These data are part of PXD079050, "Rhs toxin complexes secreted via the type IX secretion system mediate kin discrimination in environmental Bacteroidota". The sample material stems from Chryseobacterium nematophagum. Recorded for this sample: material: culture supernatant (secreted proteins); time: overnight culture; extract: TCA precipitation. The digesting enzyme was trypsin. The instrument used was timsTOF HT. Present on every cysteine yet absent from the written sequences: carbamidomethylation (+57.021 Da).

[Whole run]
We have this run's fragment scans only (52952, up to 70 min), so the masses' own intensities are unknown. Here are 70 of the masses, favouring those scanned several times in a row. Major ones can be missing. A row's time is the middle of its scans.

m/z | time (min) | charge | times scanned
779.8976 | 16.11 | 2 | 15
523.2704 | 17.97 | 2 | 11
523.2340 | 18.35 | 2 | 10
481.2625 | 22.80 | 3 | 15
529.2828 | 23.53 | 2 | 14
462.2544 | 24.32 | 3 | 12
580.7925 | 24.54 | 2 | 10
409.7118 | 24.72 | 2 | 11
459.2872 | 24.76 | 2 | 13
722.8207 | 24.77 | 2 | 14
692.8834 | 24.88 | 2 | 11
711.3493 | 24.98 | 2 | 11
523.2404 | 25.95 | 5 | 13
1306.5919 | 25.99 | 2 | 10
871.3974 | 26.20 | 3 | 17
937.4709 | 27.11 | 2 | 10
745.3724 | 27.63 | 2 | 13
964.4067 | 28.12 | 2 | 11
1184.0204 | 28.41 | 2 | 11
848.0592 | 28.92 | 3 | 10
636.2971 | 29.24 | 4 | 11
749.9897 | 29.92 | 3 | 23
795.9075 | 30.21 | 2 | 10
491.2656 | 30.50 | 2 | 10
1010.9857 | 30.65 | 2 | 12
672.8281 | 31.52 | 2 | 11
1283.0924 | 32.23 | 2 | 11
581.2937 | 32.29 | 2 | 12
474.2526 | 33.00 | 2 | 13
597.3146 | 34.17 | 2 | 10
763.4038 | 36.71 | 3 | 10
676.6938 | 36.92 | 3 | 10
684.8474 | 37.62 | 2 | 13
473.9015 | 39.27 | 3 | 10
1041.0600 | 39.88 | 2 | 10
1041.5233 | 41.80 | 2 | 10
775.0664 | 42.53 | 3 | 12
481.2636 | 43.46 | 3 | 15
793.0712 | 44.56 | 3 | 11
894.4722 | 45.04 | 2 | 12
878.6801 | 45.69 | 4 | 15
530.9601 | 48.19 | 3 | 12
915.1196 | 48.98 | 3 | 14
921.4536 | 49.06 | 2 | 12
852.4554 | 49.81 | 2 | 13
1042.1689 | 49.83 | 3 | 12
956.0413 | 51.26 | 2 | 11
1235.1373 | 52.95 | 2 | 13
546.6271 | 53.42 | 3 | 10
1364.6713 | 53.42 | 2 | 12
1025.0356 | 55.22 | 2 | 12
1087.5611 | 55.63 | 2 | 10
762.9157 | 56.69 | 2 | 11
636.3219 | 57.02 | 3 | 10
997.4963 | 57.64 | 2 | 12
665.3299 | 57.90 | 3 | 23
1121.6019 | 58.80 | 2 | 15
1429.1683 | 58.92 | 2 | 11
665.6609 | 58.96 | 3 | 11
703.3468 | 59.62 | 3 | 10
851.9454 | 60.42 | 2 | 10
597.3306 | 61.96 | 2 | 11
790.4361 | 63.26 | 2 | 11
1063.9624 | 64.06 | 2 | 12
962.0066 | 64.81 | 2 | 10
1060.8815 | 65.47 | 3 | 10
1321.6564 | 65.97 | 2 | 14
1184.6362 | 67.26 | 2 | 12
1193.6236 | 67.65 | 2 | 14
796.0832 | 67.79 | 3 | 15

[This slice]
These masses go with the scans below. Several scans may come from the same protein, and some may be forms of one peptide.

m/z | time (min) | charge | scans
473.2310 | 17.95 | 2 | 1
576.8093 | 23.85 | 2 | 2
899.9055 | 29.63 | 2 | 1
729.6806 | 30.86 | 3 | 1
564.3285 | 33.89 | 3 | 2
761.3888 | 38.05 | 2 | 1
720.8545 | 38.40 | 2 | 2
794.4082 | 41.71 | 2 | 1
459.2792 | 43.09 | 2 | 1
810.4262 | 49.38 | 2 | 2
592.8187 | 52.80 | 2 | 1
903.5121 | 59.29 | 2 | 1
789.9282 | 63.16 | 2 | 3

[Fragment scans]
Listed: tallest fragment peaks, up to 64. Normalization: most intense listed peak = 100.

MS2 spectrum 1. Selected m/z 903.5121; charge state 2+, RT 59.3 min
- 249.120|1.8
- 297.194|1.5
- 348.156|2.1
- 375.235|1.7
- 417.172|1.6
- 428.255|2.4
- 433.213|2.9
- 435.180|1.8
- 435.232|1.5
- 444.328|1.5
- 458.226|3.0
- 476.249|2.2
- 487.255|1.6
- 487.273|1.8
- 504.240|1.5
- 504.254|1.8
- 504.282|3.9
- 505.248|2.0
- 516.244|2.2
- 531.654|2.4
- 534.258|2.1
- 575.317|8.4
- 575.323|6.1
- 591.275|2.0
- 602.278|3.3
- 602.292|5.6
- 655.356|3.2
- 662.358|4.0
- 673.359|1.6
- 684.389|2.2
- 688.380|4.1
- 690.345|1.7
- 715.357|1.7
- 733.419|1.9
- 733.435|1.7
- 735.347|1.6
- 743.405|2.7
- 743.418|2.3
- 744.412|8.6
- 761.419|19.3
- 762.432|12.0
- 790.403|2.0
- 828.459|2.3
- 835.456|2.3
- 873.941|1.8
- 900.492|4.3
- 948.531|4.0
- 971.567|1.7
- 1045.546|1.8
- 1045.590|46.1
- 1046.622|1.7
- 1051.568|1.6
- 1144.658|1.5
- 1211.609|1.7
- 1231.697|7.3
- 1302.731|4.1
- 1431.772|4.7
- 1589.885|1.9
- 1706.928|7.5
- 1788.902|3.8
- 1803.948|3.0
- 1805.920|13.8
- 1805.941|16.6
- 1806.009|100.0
Interpreted peaks:
348.156  FEA internal
375.235  b3+
476.249  KFEA internal
487.255  b4-NH3+
504.282  b4+
575.317  b5+
602.278  PLFED internal
662.358  b6+
688.380  y6+
733.419  a7+
743.405  b7-H2O+
761.419  b7+
835.456  y7+
948.531  y8+
971.567  b9+
1045.590  y9+
1144.658  y10+
1231.697  y11+
1302.731  y12+
1431.772  y13+
1706.928  y15+
1806.009  precursor+
Best candidate: VKFEASVPLFEDILAK (0.99)

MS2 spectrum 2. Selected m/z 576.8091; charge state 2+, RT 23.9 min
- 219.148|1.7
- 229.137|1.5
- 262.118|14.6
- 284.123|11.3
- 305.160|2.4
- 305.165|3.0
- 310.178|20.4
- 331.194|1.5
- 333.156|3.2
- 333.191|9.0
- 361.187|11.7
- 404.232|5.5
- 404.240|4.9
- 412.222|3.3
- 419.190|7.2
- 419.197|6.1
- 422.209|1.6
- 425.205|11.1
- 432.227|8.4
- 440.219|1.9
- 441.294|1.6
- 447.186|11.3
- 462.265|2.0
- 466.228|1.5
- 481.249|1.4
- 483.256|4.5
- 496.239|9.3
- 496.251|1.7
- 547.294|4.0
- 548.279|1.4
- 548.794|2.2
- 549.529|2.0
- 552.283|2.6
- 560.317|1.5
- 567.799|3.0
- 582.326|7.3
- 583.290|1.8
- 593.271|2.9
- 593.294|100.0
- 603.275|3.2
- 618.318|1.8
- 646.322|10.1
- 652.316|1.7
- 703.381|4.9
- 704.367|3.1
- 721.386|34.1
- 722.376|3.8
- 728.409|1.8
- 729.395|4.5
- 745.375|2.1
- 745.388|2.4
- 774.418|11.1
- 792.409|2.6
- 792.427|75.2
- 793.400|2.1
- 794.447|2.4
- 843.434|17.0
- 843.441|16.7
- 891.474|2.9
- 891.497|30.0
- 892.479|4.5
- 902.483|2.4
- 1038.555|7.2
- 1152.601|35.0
Interpreted peaks:
262.118  b3+
284.123  PAD internal
310.178  y2+
333.191  a4+
361.187  b4+
404.232  a5+
412.222  KPAD internal
425.205  y3+
432.227  b5+
447.186  PADY internal
496.239  y4+
560.317  b6+
567.799  precursor-H2O++
593.294  y5+
703.381  y6-H2O+
704.367  y6-NH3+
721.386  y6+
728.409  b8+
774.418  y7-H2O+
792.427  y7+
843.434  b9+
891.497  y8+
1038.555  y9+
1152.601  precursor+
Best candidate: GGFVAKPADYK (0.99)

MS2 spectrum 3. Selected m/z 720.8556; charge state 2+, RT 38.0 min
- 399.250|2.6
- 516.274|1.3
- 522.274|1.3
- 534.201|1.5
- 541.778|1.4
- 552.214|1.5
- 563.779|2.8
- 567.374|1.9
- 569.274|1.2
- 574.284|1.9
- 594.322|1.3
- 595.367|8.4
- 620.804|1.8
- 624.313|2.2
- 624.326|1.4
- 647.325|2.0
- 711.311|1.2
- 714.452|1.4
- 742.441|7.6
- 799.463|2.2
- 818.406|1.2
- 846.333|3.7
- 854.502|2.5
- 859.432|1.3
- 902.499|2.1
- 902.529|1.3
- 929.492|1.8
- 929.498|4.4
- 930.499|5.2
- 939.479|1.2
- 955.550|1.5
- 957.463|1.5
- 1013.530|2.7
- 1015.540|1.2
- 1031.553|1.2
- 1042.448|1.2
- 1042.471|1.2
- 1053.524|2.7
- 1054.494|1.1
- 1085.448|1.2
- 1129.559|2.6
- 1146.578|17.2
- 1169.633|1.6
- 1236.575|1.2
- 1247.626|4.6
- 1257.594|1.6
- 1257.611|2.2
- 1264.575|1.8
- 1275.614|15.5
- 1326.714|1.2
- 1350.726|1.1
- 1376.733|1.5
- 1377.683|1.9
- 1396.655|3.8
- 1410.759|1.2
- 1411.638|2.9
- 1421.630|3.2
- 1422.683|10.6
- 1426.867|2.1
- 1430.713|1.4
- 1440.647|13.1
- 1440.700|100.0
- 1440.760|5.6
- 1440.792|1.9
Interpreted peaks:
399.250  b3+
516.274  b9++
567.374  a5+
595.367  b5+
742.441  b6+
799.463  b7+
846.333  y7+
902.499  a8+
930.499  b8+
1013.530  b9-H2O+
1031.553  b9+
1042.448  y9+
1129.559  b10-NH3+
1146.578  b10+
1247.626  a11+
1257.611  b11-H2O+
1275.614  b11+
1440.700  precursor+
Best candidate: NRKPVFGMTDEF (0.99)

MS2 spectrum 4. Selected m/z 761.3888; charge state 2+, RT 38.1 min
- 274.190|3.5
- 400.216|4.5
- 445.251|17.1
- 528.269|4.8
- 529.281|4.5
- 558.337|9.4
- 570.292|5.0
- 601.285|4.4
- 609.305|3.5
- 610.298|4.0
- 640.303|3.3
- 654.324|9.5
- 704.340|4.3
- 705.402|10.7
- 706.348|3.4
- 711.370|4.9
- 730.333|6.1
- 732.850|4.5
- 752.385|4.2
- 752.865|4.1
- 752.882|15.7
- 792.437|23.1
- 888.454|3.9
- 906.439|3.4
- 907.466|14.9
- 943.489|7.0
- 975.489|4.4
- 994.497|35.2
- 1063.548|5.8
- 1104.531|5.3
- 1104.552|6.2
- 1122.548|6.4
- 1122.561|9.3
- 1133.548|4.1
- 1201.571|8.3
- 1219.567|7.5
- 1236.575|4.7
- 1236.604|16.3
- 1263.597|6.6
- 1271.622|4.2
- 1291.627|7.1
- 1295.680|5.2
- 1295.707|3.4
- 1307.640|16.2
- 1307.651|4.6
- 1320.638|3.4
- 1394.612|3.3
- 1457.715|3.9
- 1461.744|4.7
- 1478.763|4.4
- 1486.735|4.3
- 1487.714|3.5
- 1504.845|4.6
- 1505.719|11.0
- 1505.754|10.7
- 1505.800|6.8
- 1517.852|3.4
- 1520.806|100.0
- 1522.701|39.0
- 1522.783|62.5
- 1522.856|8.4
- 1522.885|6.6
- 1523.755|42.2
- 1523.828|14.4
Interpreted peaks:
274.190  y2+
400.216  b4+
445.251  y4+
528.269  b5+
558.337  y5+
610.298  y11-NH3++
654.324  y12++
705.402  y6+
730.333  b7+
752.385  precursor-H2O++
752.882  precursor-NH3++
792.437  y7+
907.466  y8+
994.497  y9+
1104.552  y10-H2O+
1122.548  y10+
1219.567  y11-NH3+
1236.604  y11+
1307.640  y12+
Best candidate: TLANQSDSFLGNVR (0.99)

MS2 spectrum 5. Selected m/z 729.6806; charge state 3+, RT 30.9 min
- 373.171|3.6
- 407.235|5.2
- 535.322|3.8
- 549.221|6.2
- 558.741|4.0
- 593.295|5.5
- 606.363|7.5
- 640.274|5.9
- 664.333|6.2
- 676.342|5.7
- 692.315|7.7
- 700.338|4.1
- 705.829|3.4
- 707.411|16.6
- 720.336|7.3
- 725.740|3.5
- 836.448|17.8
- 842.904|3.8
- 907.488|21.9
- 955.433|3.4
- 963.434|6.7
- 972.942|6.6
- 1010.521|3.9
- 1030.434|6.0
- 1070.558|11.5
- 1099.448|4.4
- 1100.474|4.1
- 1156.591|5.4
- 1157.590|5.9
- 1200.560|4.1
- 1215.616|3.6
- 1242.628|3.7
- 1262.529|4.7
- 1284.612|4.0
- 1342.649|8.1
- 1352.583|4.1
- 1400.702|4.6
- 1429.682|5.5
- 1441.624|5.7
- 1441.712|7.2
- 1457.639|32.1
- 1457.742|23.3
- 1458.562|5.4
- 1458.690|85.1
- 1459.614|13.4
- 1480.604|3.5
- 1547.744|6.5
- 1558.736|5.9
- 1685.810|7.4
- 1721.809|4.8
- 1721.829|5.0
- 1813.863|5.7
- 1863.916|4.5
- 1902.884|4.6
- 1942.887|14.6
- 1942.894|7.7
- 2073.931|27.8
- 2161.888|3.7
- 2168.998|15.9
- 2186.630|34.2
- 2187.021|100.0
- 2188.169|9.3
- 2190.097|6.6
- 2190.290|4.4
Interpreted peaks:
373.171  AETA internal
407.235  y3+
535.322  y4+
606.363  y5+
640.274  b5+
707.411  y6+
836.448  y7+
842.904  y14++
907.488  y8+
963.434  b16-H2O++
1030.434  b8+
1070.558  y9+
1099.448  b9-H2O+
1157.590  y10+
1262.529  b10-H2O+
1480.604  b12+
1547.744  y13+
1813.863  y15+
1942.887  y16+
2073.931  y17+
2187.021  precursor+
Best candidate: LMEEHFNESYAETAKYPK (0.99)

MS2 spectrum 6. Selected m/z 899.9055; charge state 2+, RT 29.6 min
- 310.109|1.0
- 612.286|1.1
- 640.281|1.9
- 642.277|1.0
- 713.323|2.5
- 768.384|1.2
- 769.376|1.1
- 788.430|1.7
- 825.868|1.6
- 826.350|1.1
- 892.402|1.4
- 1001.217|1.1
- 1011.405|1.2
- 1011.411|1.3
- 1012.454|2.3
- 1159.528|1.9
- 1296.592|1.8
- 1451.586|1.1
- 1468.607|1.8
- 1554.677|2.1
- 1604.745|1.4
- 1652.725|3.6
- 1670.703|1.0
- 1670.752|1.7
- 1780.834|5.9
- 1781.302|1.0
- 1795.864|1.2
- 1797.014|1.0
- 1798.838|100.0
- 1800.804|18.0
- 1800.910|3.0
Compared with scan 5, the neutral mass is about 388.22 Da lighter. The peaks in common include that scan's b5+. Shifted by that mass: scan 5's y10+ to 769.376 (y7+ here), y13+ to 1159.528 (y10+ here), y16+ to 1554.677 (y13+ here).
Interpreted peaks:
612.286  a5+
640.281  b5+
713.323  y12++
769.376  y7+
1012.454  y9+
1159.528  y10+
1296.592  y11+
1554.677  y13+
Best candidate: LMEEHFNESYAETAK (0.90)

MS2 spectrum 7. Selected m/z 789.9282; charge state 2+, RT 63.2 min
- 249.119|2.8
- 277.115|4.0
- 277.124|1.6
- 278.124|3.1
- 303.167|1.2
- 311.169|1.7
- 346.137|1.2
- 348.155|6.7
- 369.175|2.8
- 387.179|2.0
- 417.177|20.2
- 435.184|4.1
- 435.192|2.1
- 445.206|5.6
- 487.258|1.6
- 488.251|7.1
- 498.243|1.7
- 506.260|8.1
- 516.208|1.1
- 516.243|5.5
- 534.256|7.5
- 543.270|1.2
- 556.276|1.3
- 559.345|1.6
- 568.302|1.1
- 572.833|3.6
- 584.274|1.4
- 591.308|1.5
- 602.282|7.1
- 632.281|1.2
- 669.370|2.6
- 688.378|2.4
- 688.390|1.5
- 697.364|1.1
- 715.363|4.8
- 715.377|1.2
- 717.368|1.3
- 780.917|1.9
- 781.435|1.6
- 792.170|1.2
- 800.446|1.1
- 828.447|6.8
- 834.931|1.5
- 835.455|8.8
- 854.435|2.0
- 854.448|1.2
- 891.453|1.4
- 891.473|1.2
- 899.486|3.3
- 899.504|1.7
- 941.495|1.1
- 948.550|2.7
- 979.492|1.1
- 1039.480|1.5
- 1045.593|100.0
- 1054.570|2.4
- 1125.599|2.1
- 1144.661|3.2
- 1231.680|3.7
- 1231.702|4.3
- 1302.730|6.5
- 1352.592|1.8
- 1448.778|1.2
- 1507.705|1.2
Compared with scan 1, the neutral mass is about 227.17 Da lighter. The peaks in common include scan 1's y6+, y7+, y9+, y10+, y11+ and y12+. Shifted by that mass: that scan's b4+ to 277.115 (b2+ here), b5+ to 348.155 (b3+ here), b6+ to 435.184 (b4+ here), b7+ to 534.256 (b5+ here).
Interpreted peaks:
277.115  b2+
348.155  b3+
417.177  b4-H2O+
435.184  b4+
487.258  PLFE internal
506.260  a5+
516.243  b5-H2O+
534.256  b5+
559.345  y5+
572.833  y10++
602.282  PLFED internal
688.390  y6+
715.363  PLFEDI internal
780.917  precursor-H2O++
835.455  y7+
891.453  b8+
1045.593  y9+
1144.661  y10+
1231.702  y11+
1302.730  y12+
Best candidate: FEASVPLFEDILAK (0.99)

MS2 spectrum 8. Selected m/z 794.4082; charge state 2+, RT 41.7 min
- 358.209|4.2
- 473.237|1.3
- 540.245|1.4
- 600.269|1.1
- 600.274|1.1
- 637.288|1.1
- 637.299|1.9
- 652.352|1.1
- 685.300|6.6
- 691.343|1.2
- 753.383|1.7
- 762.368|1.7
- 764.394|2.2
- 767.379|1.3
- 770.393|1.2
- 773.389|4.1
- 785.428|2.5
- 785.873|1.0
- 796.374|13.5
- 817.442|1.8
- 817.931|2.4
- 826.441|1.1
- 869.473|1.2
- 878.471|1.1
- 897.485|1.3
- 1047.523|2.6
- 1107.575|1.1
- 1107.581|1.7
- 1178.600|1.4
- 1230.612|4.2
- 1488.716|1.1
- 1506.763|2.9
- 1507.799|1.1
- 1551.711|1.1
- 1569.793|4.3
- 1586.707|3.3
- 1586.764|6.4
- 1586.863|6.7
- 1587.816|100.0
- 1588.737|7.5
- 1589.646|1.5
Interpreted peaks:
358.209  y3+
473.237  y4+
600.274  b5+
691.343  y6+
762.368  y7+
826.441  b7+
897.485  b8+
1230.612  b11+
1587.816  precursor+
Best candidate: RNDVDIIAFADPNK (0.90)

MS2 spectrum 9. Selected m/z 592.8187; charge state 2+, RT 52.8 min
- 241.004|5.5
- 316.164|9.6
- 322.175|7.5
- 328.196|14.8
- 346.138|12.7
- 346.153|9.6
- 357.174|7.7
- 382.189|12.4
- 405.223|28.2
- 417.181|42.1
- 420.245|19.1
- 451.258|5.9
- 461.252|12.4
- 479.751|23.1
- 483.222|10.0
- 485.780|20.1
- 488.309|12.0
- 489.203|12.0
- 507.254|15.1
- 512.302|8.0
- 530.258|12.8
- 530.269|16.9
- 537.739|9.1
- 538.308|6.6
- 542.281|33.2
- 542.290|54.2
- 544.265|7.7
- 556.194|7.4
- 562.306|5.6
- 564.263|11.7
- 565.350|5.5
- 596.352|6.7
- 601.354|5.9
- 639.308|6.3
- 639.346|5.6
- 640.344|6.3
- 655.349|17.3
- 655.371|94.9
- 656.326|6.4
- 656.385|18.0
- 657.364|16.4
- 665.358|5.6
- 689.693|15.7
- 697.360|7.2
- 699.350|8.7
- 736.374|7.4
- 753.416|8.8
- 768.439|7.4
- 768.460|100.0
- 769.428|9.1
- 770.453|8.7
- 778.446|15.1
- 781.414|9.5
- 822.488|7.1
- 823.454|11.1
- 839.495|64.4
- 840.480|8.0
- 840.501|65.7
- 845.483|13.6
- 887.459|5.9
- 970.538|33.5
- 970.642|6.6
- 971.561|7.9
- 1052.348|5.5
Interpreted peaks:
346.138  b3+
382.189  LHM internal
405.223  y3+
417.181  b4+
420.245  y7++
530.269  b5+
542.290  y4+
655.371  y5+
768.460  y6+
839.495  y7+
840.501  y7+ 13C
970.538  y8+
Best candidate: DVMAILHMVR (0.99)

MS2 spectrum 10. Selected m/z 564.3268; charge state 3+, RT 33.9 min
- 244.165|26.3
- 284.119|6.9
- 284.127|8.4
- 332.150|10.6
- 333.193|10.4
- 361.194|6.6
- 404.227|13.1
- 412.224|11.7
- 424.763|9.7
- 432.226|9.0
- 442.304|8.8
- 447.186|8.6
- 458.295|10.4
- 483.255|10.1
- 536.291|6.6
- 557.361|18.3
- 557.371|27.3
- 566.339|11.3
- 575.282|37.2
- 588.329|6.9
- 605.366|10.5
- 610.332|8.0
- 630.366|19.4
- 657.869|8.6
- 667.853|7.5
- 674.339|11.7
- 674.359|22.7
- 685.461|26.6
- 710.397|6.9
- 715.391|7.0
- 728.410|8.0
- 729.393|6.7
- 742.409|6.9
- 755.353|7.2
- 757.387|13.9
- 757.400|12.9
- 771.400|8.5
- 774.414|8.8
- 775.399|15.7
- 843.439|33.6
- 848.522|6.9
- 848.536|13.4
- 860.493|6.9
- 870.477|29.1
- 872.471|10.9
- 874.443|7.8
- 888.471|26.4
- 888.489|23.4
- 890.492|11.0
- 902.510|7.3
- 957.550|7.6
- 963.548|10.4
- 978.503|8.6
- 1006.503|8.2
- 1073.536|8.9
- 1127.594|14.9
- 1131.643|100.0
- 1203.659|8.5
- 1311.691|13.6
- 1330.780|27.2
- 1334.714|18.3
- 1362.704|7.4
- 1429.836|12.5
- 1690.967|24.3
Against scan 2, this peptide measures about 538.35 Da heavier. The peaks in common include that scan's b4+, b5+, b8+ and b9+. Shifted by that mass: that scan's y2+ to 848.522 (y7+ here), y3+ to 963.548 (y8+ here), y5+ to 1131.643 (y10+ here), y7+ to 1330.780 (y12+ here), y8+ to 1429.836 (y13+ here).
Interpreted peaks:
244.165  y2+
333.193  a4+
361.194  b4+
404.227  a5+
424.763  y7++
432.226  b5+
442.304  KVTI internal
447.186  PADY internal
458.295  y4+
557.361  y5+
575.282  PADYK internal
630.366  y11++
667.853  b13++
685.461  y6+
710.397  b8-H2O+
715.391  b14-H2O++
728.410  b8+
843.439  b9+
848.522  y7+
963.548  y8+
978.503  a10+
1006.503  b10+
1131.643  y10+
1330.780  y12+
1334.714  b13+
1429.836  y13+
Best candidate: GGFVAKPADYKVTIPK (0.99)

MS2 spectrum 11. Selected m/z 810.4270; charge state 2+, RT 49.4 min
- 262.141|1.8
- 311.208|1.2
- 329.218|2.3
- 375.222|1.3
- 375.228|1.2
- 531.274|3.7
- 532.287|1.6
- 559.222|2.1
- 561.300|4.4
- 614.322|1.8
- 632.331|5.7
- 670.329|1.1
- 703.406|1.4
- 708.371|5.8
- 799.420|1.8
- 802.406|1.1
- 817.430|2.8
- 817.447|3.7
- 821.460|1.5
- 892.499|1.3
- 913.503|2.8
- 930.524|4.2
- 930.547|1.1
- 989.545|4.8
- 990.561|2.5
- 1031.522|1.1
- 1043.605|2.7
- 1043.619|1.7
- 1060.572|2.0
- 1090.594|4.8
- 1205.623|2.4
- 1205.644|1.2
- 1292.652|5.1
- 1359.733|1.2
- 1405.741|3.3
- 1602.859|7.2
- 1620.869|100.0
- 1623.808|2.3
Interpreted peaks:
375.222  y3+
559.222  b5-H2O+
703.406  y6+
799.420  y7-H2O+
817.447  y7+
913.503  y8-NH3+
930.524  y8+
1043.605  y9+
Best candidate: ETTNMLINTLNEVK (0.90)
Looks chimeric with: SKLSDTPAIFWLDK (2+), giving y2+ 262.141, b3+ 329.218, b5+ 531.274, y4+ 561.300, y5+ 708.371, y6+ 821.460, y8+ 989.545, b10+ 1060.572, y9+ 1090.594, y10+ 1205.623, y11+ 1292.652, b12+ 1359.733, y12+ 1405.741

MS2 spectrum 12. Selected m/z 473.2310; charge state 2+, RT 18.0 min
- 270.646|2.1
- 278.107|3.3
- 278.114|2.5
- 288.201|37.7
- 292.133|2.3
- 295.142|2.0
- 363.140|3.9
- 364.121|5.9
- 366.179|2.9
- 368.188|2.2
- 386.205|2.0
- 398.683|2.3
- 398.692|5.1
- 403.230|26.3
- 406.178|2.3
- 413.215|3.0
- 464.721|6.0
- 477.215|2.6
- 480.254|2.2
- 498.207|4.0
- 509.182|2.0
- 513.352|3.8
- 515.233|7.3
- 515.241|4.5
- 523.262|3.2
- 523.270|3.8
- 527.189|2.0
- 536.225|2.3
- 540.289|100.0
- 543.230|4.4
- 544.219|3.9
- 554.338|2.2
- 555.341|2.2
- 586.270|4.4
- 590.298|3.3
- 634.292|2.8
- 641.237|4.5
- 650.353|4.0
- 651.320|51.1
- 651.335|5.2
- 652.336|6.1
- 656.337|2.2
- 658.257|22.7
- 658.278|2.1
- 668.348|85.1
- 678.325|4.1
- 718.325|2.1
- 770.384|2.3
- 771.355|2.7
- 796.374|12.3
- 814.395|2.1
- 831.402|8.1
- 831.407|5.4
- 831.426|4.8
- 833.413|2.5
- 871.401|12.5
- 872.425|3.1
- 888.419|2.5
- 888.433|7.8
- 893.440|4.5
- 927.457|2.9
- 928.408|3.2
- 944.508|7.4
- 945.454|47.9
Interpreted peaks:
270.646  y4++
278.114  b3+
288.201  y2+
366.179  HDL internal
386.205  y3-NH3+
403.230  y3+
406.178  b4+
464.721  precursor-NH3++
515.233  a5+
523.262  y4-NH3+
540.289  y4+
543.230  b5+
544.219  YQHD internal
641.237  b6-NH3+
651.320  y5-NH3+
658.257  b6+
668.348  y5+
814.395  y6-NH3+
831.407  y6+
871.401  y7-NH3+
888.433  y7+
945.454  precursor+
Best candidate: GGYQHDLR (0.99)

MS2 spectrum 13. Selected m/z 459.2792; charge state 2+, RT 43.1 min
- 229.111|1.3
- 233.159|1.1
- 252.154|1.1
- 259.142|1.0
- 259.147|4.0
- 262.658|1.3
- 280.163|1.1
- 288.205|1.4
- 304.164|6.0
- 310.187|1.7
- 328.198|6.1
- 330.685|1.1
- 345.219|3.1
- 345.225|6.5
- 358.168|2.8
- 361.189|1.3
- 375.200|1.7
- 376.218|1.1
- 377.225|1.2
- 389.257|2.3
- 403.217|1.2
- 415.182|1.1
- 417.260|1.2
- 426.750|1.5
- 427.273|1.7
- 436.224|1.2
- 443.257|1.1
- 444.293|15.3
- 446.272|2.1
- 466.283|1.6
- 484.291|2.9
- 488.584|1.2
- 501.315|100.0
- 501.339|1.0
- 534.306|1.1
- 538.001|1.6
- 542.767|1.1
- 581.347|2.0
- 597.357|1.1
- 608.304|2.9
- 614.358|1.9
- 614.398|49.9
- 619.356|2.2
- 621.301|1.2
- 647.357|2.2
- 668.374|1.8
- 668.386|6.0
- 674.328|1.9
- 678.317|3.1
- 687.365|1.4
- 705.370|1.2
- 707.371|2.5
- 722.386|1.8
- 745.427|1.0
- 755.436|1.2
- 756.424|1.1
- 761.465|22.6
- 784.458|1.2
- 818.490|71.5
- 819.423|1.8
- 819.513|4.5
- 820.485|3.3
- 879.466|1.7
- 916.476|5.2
Interpreted peaks:
288.205  y2+
304.164  b3+
328.198  y3-NH3+
345.225  y3+
375.200  GFIG internal
444.293  y4+
484.291  y5-NH3+
501.315  y5+
614.398  y6+
761.465  y7+
818.490  y8+
Best candidate: VGFIGVGLR (0.90)

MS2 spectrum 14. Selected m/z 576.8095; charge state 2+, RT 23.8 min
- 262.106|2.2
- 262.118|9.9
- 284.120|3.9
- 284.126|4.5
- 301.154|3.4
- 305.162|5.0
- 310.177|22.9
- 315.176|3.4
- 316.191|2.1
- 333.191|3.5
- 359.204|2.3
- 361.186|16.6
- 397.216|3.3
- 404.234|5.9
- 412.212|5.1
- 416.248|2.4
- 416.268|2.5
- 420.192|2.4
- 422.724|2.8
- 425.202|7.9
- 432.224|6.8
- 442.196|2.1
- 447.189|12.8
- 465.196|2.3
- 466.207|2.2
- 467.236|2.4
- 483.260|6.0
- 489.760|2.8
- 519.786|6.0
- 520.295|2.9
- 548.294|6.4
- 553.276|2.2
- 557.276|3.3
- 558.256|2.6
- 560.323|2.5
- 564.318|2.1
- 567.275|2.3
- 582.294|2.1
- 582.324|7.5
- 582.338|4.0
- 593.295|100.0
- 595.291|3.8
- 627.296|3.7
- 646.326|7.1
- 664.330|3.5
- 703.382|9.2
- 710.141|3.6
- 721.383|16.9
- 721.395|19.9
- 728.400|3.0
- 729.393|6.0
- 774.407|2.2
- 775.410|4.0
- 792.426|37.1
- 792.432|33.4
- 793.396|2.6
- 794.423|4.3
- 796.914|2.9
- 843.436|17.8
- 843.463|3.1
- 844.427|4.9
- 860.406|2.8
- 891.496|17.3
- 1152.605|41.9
The same precursor as scan 2 and at about the same time. Shared peaks include scan 2's b8+, b9+, y2+, y3+, y5+, y6+, y7+ and y8+.
Interpreted peaks:
262.118  b3+
284.126  PAD internal
310.177  y2+
333.191  a4+
361.186  b4+
425.202  y3+
432.224  b5+
447.189  PADY internal
519.786  y9++
548.294  y10++
560.323  b6+
593.295  y5+
703.382  y6-H2O+
721.383  y6+
728.400  b8+
774.407  y7-H2O+
775.410  y7-NH3+
792.426  y7+
843.436  b9+
891.496  y8+
1152.605  precursor+
Best candidate: GGFVAKPADYK (0.99)

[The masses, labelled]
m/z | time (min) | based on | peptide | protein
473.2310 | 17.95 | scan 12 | GGYQHDLR | Gfo/Idh/MocA family oxidoreductase (A0A3M7LC60)
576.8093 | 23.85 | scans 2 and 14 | GGFVAKPADYK | YceI family protein (A0A3M7L994)
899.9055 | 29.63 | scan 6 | LMEEHFNESYAETAK | YceI family protein (A0A3M7L994)
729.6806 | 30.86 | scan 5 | LMEEHFNESYAETAKYPK | YceI family protein (A0A3M7L994)
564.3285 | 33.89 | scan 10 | GGFVAKPADYKVTIPK | YceI family protein (A0A3M7L994)
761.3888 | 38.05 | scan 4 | TLANQSDSFLGNVR | Toxic anion resistance protein (A0A3M7LAK5)
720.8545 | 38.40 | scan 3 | NRKPVFGMTDEF | Gfo/Idh/MocA family oxidoreductase (A0A3M7LC60)
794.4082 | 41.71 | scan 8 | RNDVDIIAFADPNK | Gfo/Idh/MocA family oxidoreductase (A0A3M7LC60)
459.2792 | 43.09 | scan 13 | VGFIGVGLR | Gfo/Idh/MocA family oxidoreductase (A0A3M7LC60)
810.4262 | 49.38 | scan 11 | ETTNMLINTLNEVK | Toxic anion resistance protein (A0A3M7LAK5)
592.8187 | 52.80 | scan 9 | DVMAILHMVR | Gfo/Idh/MocA family oxidoreductase (A0A3M7LC60)
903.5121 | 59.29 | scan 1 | VKFEASVPLFEDILAK | YceI family protein (A0A3M7L994)
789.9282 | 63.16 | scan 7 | FEASVPLFEDILAK | YceI family protein (A0A3M7L994)

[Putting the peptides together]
- Scans 1, 2, 5, 6, 7, 10 and 14: 6 peptides of YceI family protein (D1632_17145, A0A3M7L994). These scans cover residues 29-44, 74-91 and 145-160 of its 181 residues.
- Scans 3, 8, 9, 12 and 13: 5 peptides of Gfo/Idh/MocA family oxidoreductase (D1632_08420, A0A3M7LC60). These scans cover residues 40-48, 59-72, 173-182, 194-201 and 451-462 of its 462 residues.
- Scans 4 and 11: 2 peptides of Toxic anion resistance protein (D1632_16015, A0A3M7LAK5). These scans cover residues 58-71 and 319-332 of its 362 residues.